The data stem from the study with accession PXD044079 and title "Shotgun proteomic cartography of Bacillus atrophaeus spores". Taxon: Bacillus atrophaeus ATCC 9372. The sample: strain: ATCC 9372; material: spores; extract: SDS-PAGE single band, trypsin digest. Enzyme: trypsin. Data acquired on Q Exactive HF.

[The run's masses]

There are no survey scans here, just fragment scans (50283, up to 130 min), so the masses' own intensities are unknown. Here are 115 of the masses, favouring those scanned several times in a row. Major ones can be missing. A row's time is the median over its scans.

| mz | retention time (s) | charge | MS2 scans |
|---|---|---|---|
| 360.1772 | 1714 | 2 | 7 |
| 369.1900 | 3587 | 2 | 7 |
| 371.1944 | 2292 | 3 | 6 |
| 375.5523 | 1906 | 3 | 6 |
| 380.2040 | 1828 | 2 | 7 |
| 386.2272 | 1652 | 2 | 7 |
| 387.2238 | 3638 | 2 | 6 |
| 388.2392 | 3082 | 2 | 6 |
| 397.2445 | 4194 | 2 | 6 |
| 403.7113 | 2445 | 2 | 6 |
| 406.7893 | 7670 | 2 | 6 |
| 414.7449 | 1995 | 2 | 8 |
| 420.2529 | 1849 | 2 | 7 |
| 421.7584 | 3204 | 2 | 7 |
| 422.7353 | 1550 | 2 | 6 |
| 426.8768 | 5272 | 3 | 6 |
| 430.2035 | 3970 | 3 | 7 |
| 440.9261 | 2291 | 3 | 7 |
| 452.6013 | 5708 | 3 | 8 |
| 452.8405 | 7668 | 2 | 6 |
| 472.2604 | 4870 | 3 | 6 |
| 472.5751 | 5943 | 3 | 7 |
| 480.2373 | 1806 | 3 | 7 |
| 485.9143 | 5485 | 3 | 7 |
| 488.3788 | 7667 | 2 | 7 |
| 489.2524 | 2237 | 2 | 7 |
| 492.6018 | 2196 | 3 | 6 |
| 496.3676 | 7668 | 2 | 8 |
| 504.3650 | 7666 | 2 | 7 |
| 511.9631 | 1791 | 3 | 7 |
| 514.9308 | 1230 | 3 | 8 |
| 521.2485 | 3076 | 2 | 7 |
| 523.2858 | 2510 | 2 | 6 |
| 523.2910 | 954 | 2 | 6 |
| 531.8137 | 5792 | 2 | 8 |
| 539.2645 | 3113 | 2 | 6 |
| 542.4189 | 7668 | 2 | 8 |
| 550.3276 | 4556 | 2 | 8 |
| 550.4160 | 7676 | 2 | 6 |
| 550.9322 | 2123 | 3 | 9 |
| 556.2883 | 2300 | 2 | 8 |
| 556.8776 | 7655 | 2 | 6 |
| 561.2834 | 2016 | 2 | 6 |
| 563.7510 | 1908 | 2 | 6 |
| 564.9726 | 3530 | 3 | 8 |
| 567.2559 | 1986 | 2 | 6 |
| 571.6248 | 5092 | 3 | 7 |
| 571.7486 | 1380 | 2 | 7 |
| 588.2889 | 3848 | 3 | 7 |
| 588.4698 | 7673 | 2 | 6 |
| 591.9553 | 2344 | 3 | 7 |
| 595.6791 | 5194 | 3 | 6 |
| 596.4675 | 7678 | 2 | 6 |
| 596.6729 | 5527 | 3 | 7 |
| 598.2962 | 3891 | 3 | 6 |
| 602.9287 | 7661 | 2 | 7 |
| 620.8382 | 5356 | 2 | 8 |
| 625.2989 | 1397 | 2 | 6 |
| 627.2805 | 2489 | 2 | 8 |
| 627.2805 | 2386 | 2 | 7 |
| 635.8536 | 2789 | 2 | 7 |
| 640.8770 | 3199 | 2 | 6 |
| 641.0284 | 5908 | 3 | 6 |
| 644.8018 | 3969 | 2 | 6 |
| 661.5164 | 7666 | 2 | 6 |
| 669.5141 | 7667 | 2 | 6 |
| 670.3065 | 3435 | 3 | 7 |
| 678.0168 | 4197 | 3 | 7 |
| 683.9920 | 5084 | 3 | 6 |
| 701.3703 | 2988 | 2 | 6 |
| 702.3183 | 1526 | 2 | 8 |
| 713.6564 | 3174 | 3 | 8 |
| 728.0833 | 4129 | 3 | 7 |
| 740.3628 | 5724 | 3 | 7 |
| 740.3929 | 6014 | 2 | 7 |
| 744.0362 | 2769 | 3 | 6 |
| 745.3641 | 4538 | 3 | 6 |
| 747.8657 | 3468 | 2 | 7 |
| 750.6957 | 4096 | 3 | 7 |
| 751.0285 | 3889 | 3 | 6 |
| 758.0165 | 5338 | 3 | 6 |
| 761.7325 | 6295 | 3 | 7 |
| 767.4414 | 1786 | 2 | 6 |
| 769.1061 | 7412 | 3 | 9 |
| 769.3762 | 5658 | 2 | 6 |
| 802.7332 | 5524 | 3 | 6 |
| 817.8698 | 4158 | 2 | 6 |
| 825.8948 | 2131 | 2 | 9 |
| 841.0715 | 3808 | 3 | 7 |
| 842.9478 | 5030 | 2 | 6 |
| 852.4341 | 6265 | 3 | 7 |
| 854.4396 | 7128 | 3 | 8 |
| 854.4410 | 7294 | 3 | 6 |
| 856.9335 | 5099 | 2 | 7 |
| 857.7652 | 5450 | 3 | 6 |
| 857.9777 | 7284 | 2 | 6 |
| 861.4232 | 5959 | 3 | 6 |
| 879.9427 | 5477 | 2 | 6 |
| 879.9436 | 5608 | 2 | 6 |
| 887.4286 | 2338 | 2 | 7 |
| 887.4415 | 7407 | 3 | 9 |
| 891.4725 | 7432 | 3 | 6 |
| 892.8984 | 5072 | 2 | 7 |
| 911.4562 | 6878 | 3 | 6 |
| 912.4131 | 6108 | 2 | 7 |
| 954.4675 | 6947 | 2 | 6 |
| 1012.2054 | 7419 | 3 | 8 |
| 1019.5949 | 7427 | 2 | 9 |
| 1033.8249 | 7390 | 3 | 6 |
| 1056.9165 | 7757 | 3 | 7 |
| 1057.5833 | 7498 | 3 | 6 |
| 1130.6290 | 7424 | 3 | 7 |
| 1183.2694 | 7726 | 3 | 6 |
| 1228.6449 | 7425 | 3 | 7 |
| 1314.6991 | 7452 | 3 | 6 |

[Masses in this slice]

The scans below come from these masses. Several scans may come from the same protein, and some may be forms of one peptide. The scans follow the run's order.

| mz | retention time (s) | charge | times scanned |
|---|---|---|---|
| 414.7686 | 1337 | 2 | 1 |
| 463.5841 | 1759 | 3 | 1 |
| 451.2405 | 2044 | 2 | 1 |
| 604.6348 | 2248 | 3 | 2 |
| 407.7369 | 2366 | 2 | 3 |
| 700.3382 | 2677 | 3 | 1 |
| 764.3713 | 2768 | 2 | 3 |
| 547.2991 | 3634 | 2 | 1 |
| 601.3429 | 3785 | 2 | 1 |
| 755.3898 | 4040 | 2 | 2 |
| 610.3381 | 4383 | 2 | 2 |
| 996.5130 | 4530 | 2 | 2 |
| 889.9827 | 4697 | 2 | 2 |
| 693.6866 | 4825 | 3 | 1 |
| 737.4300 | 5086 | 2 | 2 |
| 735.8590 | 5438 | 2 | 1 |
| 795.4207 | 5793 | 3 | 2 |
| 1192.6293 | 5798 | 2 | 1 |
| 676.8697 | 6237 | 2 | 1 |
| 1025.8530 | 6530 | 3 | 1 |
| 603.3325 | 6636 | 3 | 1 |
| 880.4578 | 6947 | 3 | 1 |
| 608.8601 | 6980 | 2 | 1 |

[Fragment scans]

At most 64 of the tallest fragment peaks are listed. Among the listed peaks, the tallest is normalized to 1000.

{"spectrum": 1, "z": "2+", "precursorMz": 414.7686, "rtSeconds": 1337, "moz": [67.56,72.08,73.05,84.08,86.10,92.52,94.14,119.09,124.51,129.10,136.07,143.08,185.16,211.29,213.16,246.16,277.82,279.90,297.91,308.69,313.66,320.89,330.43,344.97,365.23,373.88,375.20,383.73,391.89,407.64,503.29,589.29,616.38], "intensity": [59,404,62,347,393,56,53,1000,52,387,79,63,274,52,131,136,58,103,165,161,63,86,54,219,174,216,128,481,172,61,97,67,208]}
Labelled peaks:
ion	m/z
y2	246.16
y3	375.20
y4	503.29
y5	616.38
y5^2	308.69
y6^2	365.23
b2	213.16
a2	185.16
imm V	72.08
imm K-NH3	84.08
imm L/I	86.10
Interpretation: VLLKEAR
Posterior probability: 0.99

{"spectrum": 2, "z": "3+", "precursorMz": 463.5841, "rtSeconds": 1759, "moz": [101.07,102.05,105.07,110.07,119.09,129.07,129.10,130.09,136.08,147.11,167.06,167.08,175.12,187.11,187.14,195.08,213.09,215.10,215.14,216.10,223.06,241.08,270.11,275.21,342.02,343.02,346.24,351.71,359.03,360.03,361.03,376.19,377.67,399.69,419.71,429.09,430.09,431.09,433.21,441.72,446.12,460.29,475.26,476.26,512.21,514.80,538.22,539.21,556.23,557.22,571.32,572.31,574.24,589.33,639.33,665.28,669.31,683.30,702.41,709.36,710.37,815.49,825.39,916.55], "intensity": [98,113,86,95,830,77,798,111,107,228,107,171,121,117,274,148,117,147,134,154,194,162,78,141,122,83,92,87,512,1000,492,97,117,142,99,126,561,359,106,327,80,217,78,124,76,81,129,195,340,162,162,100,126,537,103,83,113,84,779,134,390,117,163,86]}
Labelled peaks:
ion	m/z
y1	147.11
y2	275.21
y3	346.24
y4	460.29
y5	589.33
y6	702.41
y6^2	351.71
y7	815.49
y8	916.55
b5	574.24
y1-H2O	129.10
y1-NH3	130.09
y5-H2O	571.32
y5-NH3	572.31
b2-NH3	241.08
b5-H2O	556.23
b5-NH3	557.22
b6-H2O	669.31
a1	101.07
imm E	102.05
Interpretation: QESQTLIENAKK
Posterior probability: 0.99

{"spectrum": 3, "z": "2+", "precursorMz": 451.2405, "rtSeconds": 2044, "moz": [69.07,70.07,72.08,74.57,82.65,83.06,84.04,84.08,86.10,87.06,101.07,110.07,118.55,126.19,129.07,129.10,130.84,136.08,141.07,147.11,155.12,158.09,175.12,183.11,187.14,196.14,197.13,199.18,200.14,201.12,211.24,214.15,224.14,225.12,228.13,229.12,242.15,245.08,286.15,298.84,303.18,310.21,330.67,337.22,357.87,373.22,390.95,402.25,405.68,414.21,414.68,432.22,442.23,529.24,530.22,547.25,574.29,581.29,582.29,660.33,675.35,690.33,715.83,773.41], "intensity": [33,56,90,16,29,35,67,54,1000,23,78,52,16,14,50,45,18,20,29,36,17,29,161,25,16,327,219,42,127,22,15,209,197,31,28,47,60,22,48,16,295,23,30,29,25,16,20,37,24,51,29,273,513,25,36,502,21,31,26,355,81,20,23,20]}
Labelled peaks:
ion	m/z
y1	175.12
y2	303.18
y3	432.22
y4	547.25
y5	660.33
y5^2	330.67
y6	773.41
b2	242.15
y1-NH3	158.09
y2-NH3	286.15
y3-H2O	414.21
y4-H2O	529.24
y4-NH3	530.22
b2-H2O	224.14
b2-NH3	225.12
b3-H2O	337.22
b5-H2O	581.29
a1	101.07
a2	214.15
p-H2O^2	442.23
int ID-CO	201.12
int ID	229.12
int DE	245.08
imm E-H2O	84.04
imm L/I	86.10
Interpretation: QLIDEQR
Posterior probability: 0.99

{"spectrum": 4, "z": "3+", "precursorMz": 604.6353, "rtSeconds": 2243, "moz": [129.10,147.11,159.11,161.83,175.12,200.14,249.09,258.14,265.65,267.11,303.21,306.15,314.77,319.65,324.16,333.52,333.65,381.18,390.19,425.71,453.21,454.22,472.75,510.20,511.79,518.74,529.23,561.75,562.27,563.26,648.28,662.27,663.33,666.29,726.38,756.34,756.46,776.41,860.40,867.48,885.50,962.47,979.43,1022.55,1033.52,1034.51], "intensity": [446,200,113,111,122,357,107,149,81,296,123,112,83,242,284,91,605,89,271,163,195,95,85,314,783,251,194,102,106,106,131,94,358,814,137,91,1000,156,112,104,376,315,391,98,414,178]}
Labelled peaks:
ion	m/z
y1	147.11
y6	663.33
y7	776.41
y9	962.47
y10	1033.52
b4	529.23
b5	666.29
b5^2	333.65
b6^2	390.19
b7^2	425.71
b8^2	454.22
b9^2	518.74
y1-H2O	129.10
y2-NH3	258.14
b5-H2O	648.28
b6-H2O^2	381.18
Interpretation: QREDHIAGEITSAEQK
Posterior probability: 0.99
Likely also present: SVHEPLQTGIK (2+), giving b3 324.16, b4 453.21, y7 756.46, y8 885.50

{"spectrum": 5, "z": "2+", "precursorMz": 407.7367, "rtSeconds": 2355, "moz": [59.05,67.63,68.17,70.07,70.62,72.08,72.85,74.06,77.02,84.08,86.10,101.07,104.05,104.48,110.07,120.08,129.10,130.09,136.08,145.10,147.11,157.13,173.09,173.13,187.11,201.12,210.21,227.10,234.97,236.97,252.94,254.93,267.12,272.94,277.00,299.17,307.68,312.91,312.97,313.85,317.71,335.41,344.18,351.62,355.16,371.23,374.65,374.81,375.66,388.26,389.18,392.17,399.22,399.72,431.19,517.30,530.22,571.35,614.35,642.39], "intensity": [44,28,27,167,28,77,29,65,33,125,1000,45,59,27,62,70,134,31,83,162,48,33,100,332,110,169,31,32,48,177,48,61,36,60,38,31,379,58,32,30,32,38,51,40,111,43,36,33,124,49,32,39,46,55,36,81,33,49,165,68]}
Labelled peaks:
ion	m/z
y1	147.11
y3	388.26
y4	517.30
y5	614.35
y5^2	307.68
b2	201.12
y1-H2O	129.10
y1-NH3	130.09
y3-NH3	371.23
a2	173.13
p-NH3^2	399.22
int PE	227.10
int PEQ	355.16
imm P	70.07
imm K-NH3	84.08
imm L/I	86.10
imm Q	101.07
Interpretation: ISPEQLK
Posterior probability: 0.98

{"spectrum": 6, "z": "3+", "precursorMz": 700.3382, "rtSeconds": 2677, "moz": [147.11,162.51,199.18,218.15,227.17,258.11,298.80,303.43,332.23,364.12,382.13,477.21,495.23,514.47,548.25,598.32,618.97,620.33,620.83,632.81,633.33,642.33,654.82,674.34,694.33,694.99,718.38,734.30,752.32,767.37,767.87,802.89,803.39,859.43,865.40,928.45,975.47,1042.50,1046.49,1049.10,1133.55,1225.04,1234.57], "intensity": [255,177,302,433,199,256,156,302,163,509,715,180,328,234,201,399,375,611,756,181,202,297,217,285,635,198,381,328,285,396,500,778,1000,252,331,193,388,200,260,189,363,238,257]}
Labelled peaks:
ion	m/z
y1	147.11
y2	218.15
y6	718.38
y8	975.47
y10	1133.55
y11	1234.57
y12^2	674.34
y14^2	767.37
y15^2	802.89
y16^2	859.43
b3	382.13
b4	495.23
b7	752.32
b8	865.40
b3-H2O	364.12
b4-H2O	477.21
b5-H2O	548.25
b7-H2O	734.30
b15-H2O^2	803.39
p-H2O^3	694.33
int EQ	258.11
y14^2 13C	767.87
Interpretation: EDHIAGEITSAEQKNEEAK
Posterior probability: 0.99

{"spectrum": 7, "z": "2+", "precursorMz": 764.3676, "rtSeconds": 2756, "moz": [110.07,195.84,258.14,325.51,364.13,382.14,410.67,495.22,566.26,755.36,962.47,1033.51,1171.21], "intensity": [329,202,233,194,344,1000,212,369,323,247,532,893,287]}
Relative to scan 4, the neutral mass is about 284.16 Da lighter. The peaks in common include scan 4's y9 and y10. Moved by the same mass: that scan's b5 to 382.14 (b3 here).
Labelled peaks:
ion	m/z
y9	962.47
y10	1033.51
b3	382.14
b4	495.22
b5	566.26
y2-NH3	258.14
b3-H2O	364.13
p-H2O^2	755.36
imm H	110.07
Interpretation: EDHIAGEITSAEQK
Posterior probability: 0.60

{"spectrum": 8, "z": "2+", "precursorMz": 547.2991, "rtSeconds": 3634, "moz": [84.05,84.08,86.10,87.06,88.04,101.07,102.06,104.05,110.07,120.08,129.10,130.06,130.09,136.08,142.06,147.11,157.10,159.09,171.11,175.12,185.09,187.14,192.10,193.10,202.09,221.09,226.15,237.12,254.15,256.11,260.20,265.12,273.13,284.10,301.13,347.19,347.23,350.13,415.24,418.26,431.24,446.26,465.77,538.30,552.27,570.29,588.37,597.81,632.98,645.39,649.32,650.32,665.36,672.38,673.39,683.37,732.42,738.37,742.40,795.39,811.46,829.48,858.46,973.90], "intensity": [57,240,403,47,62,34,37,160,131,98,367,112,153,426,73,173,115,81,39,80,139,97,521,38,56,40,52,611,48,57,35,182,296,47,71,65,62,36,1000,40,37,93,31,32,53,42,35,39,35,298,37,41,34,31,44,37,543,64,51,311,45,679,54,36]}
Labelled peaks:
ion	m/z
y1	147.11
y2	260.20
y3	347.23
y6	588.37
y7	645.39
y8	732.42
y9	829.48
y9^2	415.24
b2	265.12
y1-H2O	129.10
y1-NH3	130.09
y9-H2O	811.46
a2	237.12
int PS-CO	157.10
int GL	171.11
int PS	185.09
imm K-NH3	84.08
imm L/I	86.10
imm Y	136.08
Interpretation: YTPSGGLASLK
Posterior probability: 0.99

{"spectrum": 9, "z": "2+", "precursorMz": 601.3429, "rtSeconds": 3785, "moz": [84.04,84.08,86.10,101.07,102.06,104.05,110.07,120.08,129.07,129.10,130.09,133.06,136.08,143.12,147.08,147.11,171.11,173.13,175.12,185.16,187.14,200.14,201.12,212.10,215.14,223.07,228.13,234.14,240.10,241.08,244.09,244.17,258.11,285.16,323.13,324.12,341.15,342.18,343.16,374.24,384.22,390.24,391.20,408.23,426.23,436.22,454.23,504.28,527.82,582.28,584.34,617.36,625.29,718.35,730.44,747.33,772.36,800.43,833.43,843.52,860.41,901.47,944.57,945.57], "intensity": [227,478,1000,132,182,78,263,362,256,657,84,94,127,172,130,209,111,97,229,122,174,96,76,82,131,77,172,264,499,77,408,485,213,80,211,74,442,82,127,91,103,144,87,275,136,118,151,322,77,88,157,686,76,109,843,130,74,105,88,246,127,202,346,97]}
Labelled peaks:
ion	m/z
y1	147.11
y2	234.14
y4	390.24
y5	504.28
y6	617.36
y7	730.44
y8	843.52
y9	944.57
b2	258.11
y1-H2O	129.10
y1-NH3	130.09
y10-H2O^2	527.82
b2-H2O	240.10
b2-NH3	241.08
b3-H2O	341.15
b4-H2O	454.23
a1	102.06
int TI-CO	187.14
int IN-CO	200.14
int TI	215.14
int IN	228.13
int ING	285.16
int INGV	384.22
imm E-H2O	84.04
imm K-NH3	84.08
imm L/I	86.10
imm Q	101.07
Interpretation: EQTIIINGVSK
Posterior probability: 0.99

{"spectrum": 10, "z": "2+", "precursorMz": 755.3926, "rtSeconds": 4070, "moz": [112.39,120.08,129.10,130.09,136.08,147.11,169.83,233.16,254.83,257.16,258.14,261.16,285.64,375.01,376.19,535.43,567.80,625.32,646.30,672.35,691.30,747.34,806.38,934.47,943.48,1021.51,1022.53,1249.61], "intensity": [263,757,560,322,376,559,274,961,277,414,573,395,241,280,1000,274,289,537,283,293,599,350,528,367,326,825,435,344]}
Labelled peaks:
ion	m/z
y1	147.11
y7	806.38
y8	934.47
y9	1021.51
y10^2	567.80
y11	1249.61
y11^2	625.32
b2	261.16
b3	376.19
y1-H2O	129.10
y1-NH3	130.09
y2-H2O	257.16
y2-NH3	258.14
a2	233.16
imm F	120.08
Interpretation: FLDLSKDSESIQK
Posterior probability: 0.99

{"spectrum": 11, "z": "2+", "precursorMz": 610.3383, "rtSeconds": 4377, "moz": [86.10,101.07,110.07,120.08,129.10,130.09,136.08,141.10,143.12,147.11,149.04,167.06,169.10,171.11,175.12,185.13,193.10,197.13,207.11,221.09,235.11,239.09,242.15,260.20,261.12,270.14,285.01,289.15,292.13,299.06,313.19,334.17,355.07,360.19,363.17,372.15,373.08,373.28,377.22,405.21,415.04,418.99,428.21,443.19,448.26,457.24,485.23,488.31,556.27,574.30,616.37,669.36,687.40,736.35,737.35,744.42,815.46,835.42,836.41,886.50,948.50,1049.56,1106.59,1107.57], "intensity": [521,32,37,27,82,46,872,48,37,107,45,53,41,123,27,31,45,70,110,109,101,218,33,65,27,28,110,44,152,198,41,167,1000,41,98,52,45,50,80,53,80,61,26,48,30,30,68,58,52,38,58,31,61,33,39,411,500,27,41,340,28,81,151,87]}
Labelled peaks:
ion	m/z
y1	147.11
y2	260.20
y3	373.28
y4	488.31
y5	616.37
y6	687.40
y7	744.42
y8	815.46
y9	886.50
y10	1049.56
y11	1106.59
b2	171.11
b3	334.17
b4	405.21
y1-H2O	129.10
y1-NH3	130.09
a2	143.12
int YA-CO	207.11
int YA	235.11
int GYA	292.13
int GYAA	363.17
int GAQD	372.15
int AQDI	428.21
imm L/I	86.10
imm Q	101.07
imm Y	136.08
Interpretation: IGYAAGAQDIIK
Posterior probability: 0.99
Likely also present: APTLVTEEMVK (2+), giving b2 169.10, b3 270.14, y3 377.22, y6 736.35, y7 835.42, y8 948.50

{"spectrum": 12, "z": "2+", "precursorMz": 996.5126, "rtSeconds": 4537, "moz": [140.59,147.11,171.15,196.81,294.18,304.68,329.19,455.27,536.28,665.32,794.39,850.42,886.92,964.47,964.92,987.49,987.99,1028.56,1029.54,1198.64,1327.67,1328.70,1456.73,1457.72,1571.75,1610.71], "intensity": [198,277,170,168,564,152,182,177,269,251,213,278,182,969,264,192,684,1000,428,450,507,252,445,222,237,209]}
Labelled peaks:
ion	m/z
y1	147.11
y2	294.18
y4	536.28
y5	665.32
y8	964.47
b5	455.27
b10	1028.56
b12	1198.64
b14	1456.73
p-H2O^2	987.49
p-NH3^2	987.99
Interpretation: LAGGRPVYVDGLEENQFK
Posterior probability: 0.90

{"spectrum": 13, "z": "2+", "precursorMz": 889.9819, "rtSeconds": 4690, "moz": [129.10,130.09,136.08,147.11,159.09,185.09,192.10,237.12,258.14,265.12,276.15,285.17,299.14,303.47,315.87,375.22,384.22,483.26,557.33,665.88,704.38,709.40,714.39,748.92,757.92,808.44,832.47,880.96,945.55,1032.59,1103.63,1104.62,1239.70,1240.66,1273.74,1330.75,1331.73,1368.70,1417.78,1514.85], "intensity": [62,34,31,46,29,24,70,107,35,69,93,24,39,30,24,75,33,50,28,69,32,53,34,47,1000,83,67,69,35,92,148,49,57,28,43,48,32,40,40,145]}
Compared with scan 8, this peptide measures about 685.37 Da heavier. The peaks in common include scan 8's b2 and y1. Moved by the same mass: that scan's y2 to 945.55 (y8 here), y3 to 1032.59 (y9 here), y6 to 1273.74 (y12 here), y7 to 1330.75 (y13 here), y8 to 1417.78 (y14 here).
Labelled peaks:
ion	m/z
y1	147.11
y2	276.15
y3	375.22
y6	704.38
y7	832.47
y8	945.55
y9	1032.59
y10	1103.63
y12	1273.74
y13	1330.75
y13^2	665.88
y14	1417.78
y14^2	709.40
y15	1514.85
y15^2	757.92
y16^2	808.44
b2	265.12
y1-H2O	129.10
y1-NH3	130.09
y2-H2O	258.14
y5-H2O	557.33
y15-H2O^2	748.92
a2	237.12
int PS	185.09
int PSGG	299.14
int PSGGLA	483.26
imm Y	136.08
Interpretation: YTPSGGLASLKESIVEK
Posterior probability: 0.99

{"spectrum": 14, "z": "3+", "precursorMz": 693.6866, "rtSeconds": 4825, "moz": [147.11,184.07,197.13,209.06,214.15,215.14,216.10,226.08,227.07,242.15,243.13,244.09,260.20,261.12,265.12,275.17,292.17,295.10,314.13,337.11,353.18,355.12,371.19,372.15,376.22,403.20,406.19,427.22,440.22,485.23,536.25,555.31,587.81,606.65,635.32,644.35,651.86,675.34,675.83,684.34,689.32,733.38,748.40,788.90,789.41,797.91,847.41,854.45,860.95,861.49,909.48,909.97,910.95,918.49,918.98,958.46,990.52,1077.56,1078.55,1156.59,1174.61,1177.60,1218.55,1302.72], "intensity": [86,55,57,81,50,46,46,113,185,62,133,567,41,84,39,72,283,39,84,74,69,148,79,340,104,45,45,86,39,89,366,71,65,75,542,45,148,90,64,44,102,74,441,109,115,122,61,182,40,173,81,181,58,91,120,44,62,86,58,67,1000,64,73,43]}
Labelled peaks:
ion	m/z
y1	147.11
y3	275.17
y4	376.22
y5	536.25
y6	635.32
y7	748.40
y8	861.49
y9	990.52
y10	1077.56
y11	1174.61
y11^2	587.81
y12^2	651.86
y13^2	733.38
y14^2	797.91
y15^2	854.45
y16^2	918.49
b2	244.09
b3	372.15
b4	485.23
y11-H2O	1156.59
y14-H2O^2	788.90
y16-H2O^2	909.48
y16-NH3^2	909.97
b2-H2O	226.08
b2-NH3	227.07
b3-NH3	355.12
b17-NH3^2	958.46
a2	216.10
int QI-CO	214.15
int IE-CO	215.14
int QI	242.15
int IE	243.13
int YK	292.17
int PSE	314.13
int QIE-H2O	353.18
int QIE	371.19
int IEY	406.19
int PSEI	427.22
y14-H2O^2 13C	789.41
y16^2 13C	918.98
Interpretation: DQQIEYKPSEIIVC[+57.0215]TGAK
Posterior probability: 0.99

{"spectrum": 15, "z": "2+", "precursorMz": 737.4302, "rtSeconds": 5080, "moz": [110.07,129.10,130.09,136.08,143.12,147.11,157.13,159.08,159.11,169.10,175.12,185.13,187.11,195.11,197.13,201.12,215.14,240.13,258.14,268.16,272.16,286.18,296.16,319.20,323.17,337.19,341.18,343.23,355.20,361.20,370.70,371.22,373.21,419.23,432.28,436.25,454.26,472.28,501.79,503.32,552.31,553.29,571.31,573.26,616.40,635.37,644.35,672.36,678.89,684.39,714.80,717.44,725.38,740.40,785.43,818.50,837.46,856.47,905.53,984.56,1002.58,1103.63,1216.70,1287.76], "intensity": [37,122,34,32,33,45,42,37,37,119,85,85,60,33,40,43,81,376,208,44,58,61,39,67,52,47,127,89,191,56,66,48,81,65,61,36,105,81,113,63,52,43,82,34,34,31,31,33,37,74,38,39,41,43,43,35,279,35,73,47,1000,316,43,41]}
Labelled peaks:
ion	m/z
y1	147.11
y3	319.20
y4	432.28
y5	503.32
y6	616.40
y7	717.44
y8	818.50
y9	905.53
y10	1002.58
y10^2	501.79
y11	1103.63
y11^2	552.31
y12	1216.70
y13	1287.76
b2	187.11
b3	258.14
b4	371.22
b5	472.28
y1-H2O	129.10
y1-NH3	130.09
y2-NH3	201.12
y10-H2O	984.56
y13-H2O^2	635.37
y14-H2O^2	678.89
b2-H2O	169.10
b3-H2O	240.13
b5-H2O	454.26
a2	159.11
a4	343.23
int AL-CO	157.13
int SA	159.08
int AL	185.13
int LT-H2O	197.13
int LT	215.14
int ALT-H2O	268.16
int SAL	272.16
int ALT	286.18
int SALT	373.21
int PSTTLA	571.31
Interpretation: VSALTPSTTLAITAK
Posterior probability: 0.99

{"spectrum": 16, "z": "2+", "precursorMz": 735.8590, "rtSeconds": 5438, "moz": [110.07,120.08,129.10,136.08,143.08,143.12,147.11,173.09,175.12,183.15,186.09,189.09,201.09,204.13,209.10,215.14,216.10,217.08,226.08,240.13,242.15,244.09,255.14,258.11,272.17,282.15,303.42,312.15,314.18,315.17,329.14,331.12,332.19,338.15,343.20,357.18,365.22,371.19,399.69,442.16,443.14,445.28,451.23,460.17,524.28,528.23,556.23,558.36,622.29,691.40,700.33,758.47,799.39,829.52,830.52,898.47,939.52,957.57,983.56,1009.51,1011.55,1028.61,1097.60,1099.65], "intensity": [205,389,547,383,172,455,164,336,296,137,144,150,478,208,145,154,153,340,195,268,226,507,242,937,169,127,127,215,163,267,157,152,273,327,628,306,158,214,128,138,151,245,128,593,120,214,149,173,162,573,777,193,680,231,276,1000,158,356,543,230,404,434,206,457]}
Labelled peaks:
ion	m/z
y1	147.11
y3	365.22
y6	700.33
y7	799.39
y8	898.47
y9	1011.55
b2	217.08
b3	331.12
b4	460.17
y1-H2O	129.10
b4-H2O	442.16
b4-NH3	443.14
b5-NH3	556.23
a2	189.09
int NEI	357.18
imm F	120.08
imm Y	136.08
Interpretation: SENEIVVGYDFAK
Posterior probability: 0.99
Likely also present: AEGIAAQATVLIQKG (2+), giving b2 201.09, y2 204.13, b3 258.11, y3 332.19, b4 371.19, y4 445.28, y5 558.36, y7 758.47, y8 829.52, y9 957.57, y10 1028.61, y11 1099.65

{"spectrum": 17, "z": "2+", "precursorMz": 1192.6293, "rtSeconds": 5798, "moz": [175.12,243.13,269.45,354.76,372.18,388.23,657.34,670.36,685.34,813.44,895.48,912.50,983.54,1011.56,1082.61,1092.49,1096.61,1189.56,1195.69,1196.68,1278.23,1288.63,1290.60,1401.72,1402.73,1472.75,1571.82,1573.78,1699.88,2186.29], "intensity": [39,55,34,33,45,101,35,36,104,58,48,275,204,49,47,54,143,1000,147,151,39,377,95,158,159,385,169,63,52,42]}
Labelled peaks:
ion	m/z
y1	175.12
y3	388.23
y11	1092.49
y12	1189.56
y13	1288.63
y14	1401.72
y15	1472.75
y16	1571.82
y17	1699.88
b6	685.34
b7	813.44
b8	912.50
b9	983.54
b10	1096.61
b11	1195.69
b8-NH3	895.48
a6	657.34
int LE	243.13
int LEE	372.18
Interpretation: ALLEEEKVAIVPGSGFGSPDNVR
Posterior probability: 0.90

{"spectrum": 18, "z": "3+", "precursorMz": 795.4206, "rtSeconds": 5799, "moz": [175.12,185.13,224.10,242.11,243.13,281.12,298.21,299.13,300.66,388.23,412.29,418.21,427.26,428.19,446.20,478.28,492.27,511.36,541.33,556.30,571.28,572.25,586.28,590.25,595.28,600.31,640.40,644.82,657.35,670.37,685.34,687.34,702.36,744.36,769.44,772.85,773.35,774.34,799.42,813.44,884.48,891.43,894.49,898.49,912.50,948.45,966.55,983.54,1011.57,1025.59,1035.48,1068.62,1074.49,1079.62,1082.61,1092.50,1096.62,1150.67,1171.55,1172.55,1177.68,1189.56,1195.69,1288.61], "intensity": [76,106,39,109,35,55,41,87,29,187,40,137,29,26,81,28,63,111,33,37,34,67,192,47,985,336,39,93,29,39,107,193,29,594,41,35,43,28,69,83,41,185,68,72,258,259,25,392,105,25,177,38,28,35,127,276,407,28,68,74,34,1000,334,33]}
The same neutral mass as scan 17, at another charge and at about the same time. Recurring here: scan 17's b8, b9, b10, b11, y1, y3, y11 and y12.
Labelled peaks:
ion	m/z
y1	175.12
y3	388.23
y5	600.31
y5^2	300.66
y6	687.34
y7	744.36
y8	891.43
y9	948.45
y10	1035.48
y11	1092.50
y12	1189.56
y12^2	595.28
y13^2	644.82
b2	185.13
b3	298.21
b4	427.26
b5	556.30
b6	685.34
b7	813.44
b8	912.50
b9	983.54
b9^2	492.27
b10	1096.62
b11	1195.69
y11-H2O	1074.49
y12-H2O	1171.55
y12-H2O^2	586.28
b8-H2O	894.49
b11-H2O	1177.68
a6	657.35
int PGS-H2O	224.10
int PGS	242.11
int LE	243.13
int PGSG	299.13
int KVAI	412.29
int PGSGF	446.20
y12-H2O 13C	1172.55
Interpretation: ALLEEEKVAIVPGSGFGSPDNVR
Posterior probability: 0.99

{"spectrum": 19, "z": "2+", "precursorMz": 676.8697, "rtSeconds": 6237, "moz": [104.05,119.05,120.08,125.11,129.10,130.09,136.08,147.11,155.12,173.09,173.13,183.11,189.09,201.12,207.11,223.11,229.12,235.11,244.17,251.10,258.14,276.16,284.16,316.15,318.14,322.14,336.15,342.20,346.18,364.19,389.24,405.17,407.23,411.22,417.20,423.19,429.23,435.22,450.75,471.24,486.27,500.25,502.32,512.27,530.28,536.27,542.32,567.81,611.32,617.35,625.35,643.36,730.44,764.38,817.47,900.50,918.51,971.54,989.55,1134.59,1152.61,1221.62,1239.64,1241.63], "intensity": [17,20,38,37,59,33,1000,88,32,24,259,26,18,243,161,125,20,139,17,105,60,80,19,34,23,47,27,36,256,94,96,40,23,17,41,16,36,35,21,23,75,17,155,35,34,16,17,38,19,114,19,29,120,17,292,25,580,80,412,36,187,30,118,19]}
Labelled peaks:
ion	m/z
y1	147.11
y2	276.16
y3	389.24
y4	502.32
y5	617.35
y6	730.44
y7	817.47
y8	918.51
y9	989.55
y10	1152.61
y11	1239.64
b2	201.12
b3	364.19
b4	435.22
b5	536.27
y1-H2O	129.10
y1-NH3	130.09
y2-H2O	258.14
y8-H2O	900.50
y8-H2O^2	450.75
y9-H2O	971.54
y9-H2O^2	486.27
y10-H2O	1134.59
y10-H2O^2	567.81
y11-H2O	1221.62
y11-H2O^2	611.32
b2-H2O	183.11
b3-H2O	346.18
a2	173.13
a4	407.23
int AT	173.09
int TS	189.09
int YA-CO	207.11
int SY-CO	223.11
int LD	229.12
int YA	235.11
int SY	251.10
int SLD	316.15
int YAT-H2O	318.14
int SYA	322.14
int YAT	336.15
int LDL	342.20
int SYAT	423.19
int SLDL	429.23
int DLLE	471.24
imm Y	136.08
Interpretation: LSYATSLDLLEK
Posterior probability: 0.99

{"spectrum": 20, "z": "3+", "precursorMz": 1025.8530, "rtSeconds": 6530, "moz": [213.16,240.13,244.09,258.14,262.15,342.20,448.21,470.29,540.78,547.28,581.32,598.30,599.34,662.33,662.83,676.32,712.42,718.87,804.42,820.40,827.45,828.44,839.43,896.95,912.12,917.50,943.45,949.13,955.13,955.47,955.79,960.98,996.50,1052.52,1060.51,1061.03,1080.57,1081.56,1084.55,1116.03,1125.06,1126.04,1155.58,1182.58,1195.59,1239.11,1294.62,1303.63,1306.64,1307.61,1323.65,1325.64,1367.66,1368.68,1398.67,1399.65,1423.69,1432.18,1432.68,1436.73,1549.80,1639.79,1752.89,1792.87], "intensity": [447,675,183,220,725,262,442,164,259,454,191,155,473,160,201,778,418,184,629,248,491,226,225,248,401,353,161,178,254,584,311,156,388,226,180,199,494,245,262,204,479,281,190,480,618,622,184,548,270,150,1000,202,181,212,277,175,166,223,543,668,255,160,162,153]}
Labelled peaks:
ion	m/z
y2	262.15
y4	448.21
y5	547.28
y6	676.32
y7	804.42
y8	917.50
y9	1080.57
y9^2	540.78
y10	1195.59
y10^2	598.30
y11	1323.65
y11^2	662.33
y12	1436.73
y12^2	718.87
y13	1549.80
y14^2	839.43
y15^2	896.95
y16^2	960.98
y17^2	996.50
y19^2	1125.06
y20^2	1182.58
y21^2	1239.11
y22^2	1303.63
y23^2	1367.66
y23^3	912.12
y24^2	1432.18
y24^3	955.13
b2	213.16
b3	342.20
b4	470.29
b5	599.34
b6	712.42
b7	827.45
b9	1084.55
b10	1155.58
b12	1398.67
b14	1639.79
b14^2	820.40
b15	1752.89
y11-NH3	1306.64
y19-H2O^2	1116.03
y22-H2O^2	1294.62
y24-NH3^2	1423.69
b5-H2O	581.32
int EK-H2O	240.13
int QD	244.09
int EK	258.14
y11^2 13C	662.83
y24^2 13C	1432.68
Interpretation: VIEKELDEQAQDQLIQDYLKEVGESR
Posterior probability: 0.99

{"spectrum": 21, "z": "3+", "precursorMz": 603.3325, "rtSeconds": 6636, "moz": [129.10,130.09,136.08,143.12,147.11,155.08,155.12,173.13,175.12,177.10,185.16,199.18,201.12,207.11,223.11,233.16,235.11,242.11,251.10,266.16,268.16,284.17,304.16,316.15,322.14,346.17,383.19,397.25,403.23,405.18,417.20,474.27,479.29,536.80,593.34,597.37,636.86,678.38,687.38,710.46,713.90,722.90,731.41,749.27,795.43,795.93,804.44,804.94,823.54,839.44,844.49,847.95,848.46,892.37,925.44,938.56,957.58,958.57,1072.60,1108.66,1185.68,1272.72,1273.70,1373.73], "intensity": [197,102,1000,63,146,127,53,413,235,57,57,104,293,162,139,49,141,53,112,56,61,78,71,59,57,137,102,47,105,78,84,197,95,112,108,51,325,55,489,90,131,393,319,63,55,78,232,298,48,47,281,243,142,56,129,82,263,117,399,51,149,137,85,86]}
Relative to scan 19, this peptide measures about 455.25 Da heavier. The peaks in common include scan 19's b2. Shifted by that mass: scan 19's y2 to 731.41 (y6 here), y3 to 844.49 (y7 here), y4 to 957.58 (y8 here), y5 to 1072.60 (y9 here), y6 to 1185.68 (y10 here).
Labelled peaks:
ion	m/z
y1	175.12
y2	304.16
y3	403.23
y4	474.27
y6	731.41
y7	844.49
y8	957.58
y8^2	479.29
y9	1072.60
y9^2	536.80
y10	1185.68
y10^2	593.34
y11	1272.72
y11^2	636.86
y12^2	687.38
y13^2	722.90
y14^2	804.44
y15^2	847.95
b2	201.12
y12-H2O^2	678.38
y13-H2O^2	713.90
y14-H2O^2	795.43
y14-NH3^2	795.93
y15-NH3^2	839.44
b3-H2O	346.17
a2	173.13
int YA-CO	207.11
int SY-CO	223.11
int YA	235.11
int SY	251.10
int SLD	316.15
int SYA	322.14
int TSLD	417.20
imm Y	136.08
y14^2 13C	804.94
Interpretation: LSYATSLDLLEKAVER
Posterior probability: 0.99

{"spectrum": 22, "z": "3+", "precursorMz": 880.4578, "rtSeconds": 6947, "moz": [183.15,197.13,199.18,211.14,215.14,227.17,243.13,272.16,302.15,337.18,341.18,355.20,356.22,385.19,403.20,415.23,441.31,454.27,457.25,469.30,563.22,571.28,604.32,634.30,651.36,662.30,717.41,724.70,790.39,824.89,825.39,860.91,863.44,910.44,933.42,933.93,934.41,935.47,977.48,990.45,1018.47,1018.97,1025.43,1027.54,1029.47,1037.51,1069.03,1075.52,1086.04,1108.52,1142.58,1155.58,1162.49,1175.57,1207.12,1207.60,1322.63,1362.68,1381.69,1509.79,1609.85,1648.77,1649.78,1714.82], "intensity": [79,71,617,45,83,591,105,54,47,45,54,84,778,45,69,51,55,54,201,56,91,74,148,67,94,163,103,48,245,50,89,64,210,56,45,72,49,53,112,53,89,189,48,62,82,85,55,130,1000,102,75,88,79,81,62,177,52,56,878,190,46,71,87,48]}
Labelled peaks:
ion	m/z
y4	457.25
y5	604.32
y8	1027.54
y10	1155.58
y12	1381.69
y13	1509.79
y16^2	935.47
y18^2	1037.51
y19^2	1086.04
y20^2	1142.58
b2	227.17
b3	356.22
b4	469.30
y7-NH3	863.44
a2	199.18
a4	441.31
int IP-CO	183.15
int IP	211.14
int IE-CO	215.14
int IE	243.13
int PGF	302.15
int KPE-H2O	337.18
int KPE	355.20
int PGFT	403.20
int IPGF	415.23
int PGFTC[+57.0215]	563.22
int PGFTC[+57.0215]V	662.30
Interpretation: LIEIPGFTC[+57.0215]VKPEGAFYLFPNAR
Posterior probability: 0.99

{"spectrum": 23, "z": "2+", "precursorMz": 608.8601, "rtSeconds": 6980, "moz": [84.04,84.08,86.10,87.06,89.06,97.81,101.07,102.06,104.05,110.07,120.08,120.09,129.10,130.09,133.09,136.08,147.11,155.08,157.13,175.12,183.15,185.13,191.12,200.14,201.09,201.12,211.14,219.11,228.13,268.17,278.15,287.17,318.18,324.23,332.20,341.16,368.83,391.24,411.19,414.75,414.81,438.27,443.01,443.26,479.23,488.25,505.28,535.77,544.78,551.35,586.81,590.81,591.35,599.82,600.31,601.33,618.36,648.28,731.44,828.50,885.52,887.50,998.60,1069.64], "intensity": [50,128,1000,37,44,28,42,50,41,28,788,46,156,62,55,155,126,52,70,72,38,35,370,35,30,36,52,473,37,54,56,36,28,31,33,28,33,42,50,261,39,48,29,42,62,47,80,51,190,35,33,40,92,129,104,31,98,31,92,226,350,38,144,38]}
Labelled peaks:
ion	m/z
y1	147.11
y2	278.15
y3	391.24
y4	505.28
y5	618.36
y6	731.44
y7	828.50
y7^2	414.75
y8	885.52
y8^2	443.26
y9	998.60
y10	1069.64
b2	219.11
b3	332.20
y1-H2O	129.10
y1-NH3	130.09
y4-NH3	488.25
y5-NH3	601.33
a2	191.12
int GP	155.08
int AL-CO	157.13
int PL-CO	183.15
int AL	185.13
int LN-CO	200.14
int PL	211.14
int LN	228.13
int LGP	268.17
int PLL	324.23
int PLLN	438.27
imm K-NH3	84.08
imm L/I	86.10
imm N	87.06
imm M	104.05
imm F	120.08
Interpretation: FALGPLLNIMK
Posterior probability: 0.99

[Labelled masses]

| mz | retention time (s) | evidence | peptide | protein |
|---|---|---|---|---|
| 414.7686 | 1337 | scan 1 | VLLKEAR | atpF |
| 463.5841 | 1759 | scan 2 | QESQTLIENAKK | atpF |
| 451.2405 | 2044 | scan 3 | QLIDEQR | atpF |
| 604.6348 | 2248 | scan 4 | QREDHIAGEITSAEQK | atpF |
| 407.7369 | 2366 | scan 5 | ISPEQLK | Aminotransferase (A0ABM5LXR9) |
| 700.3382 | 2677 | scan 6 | EDHIAGEITSAEQKNEEAK | atpF |
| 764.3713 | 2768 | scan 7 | EDHIAGEITSAEQK (uncertain) | atpF, if the peptide is right |
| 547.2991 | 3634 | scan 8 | YTPSGGLASLK | Aminotransferase (A0ABM5LXR9) |
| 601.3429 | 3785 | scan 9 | EQTIIINGVSK | Aminotransferase (A0ABM5LXR9) |
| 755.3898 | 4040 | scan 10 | FLDLSKDSESIQK | Metabolite permease (A0ABN3ZFZ6) |
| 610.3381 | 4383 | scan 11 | IGYAAGAQDIIK | Aminotransferase (A0ABM5LXR9) |
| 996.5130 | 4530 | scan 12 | LAGGRPVYVDGLEENQFK | Aminotransferase (A0ABM5LXR9) |
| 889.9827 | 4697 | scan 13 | YTPSGGLASLKESIVEK | Aminotransferase (A0ABM5LXR9) |
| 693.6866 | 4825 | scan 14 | DQQIEYKPSEIIVC[+57.0215]TGAK | Aminotransferase (A0ABM5LXR9) |
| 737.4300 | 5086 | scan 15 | VSALTPSTTLAITAK | Aminotransferase (A0ABM5LXR9) |
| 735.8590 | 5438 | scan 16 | SENEIVVGYDFAK | Metabolite permease (A0ABN3ZFZ6) |
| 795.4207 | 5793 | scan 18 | ALLEEEKVAIVPGSGFGSPDNVR | Aminotransferase (A0ABM5LXR9) |
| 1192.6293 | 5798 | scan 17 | ALLEEEKVAIVPGSGFGSPDNVR | Aminotransferase (A0ABM5LXR9) |
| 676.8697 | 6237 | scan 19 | LSYATSLDLLEK | Aminotransferase (A0ABM5LXR9) |
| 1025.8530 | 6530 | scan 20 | VIEKELDEQAQDQLIQDYLKEVGESR | atpF |
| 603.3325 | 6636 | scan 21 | LSYATSLDLLEKAVER | Aminotransferase (A0ABM5LXR9) |
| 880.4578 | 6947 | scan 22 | LIEIPGFTC[+57.0215]VKPEGAFYLFPNAR | Aminotransferase (A0ABM5LXR9) |
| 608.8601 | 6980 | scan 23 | FALGPLLNIMK | atpF |

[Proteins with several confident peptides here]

- Scans 1, 2, 3, 4, 6, 20 and 23: 7 peptides of ATP synthase subunit b (atpF, A0ABN3ZDJ2). These scans cover residues 36-93 and 147-172 of its 172 residues. Scan 7 may belong here too.
- Scans 5, 8, 9, 11, 12, 13, 14, 15, 17, 18, 19, 21 and 22: 12 peptides of Aminotransferase (BATR1942_09045, A0ABM5LXR9). These scans cover residues 7-21, 63-79, 83-100, 133-157, 227-237, 246-257, 307-329 and 346-384 of its 393 residues.
- Scans 10 and 16: 2 peptides of Metabolite permease (BATR1942_12975, A0ABN3ZFZ6). These scans cover residues 134-146 and 239-251 of its 437 residues.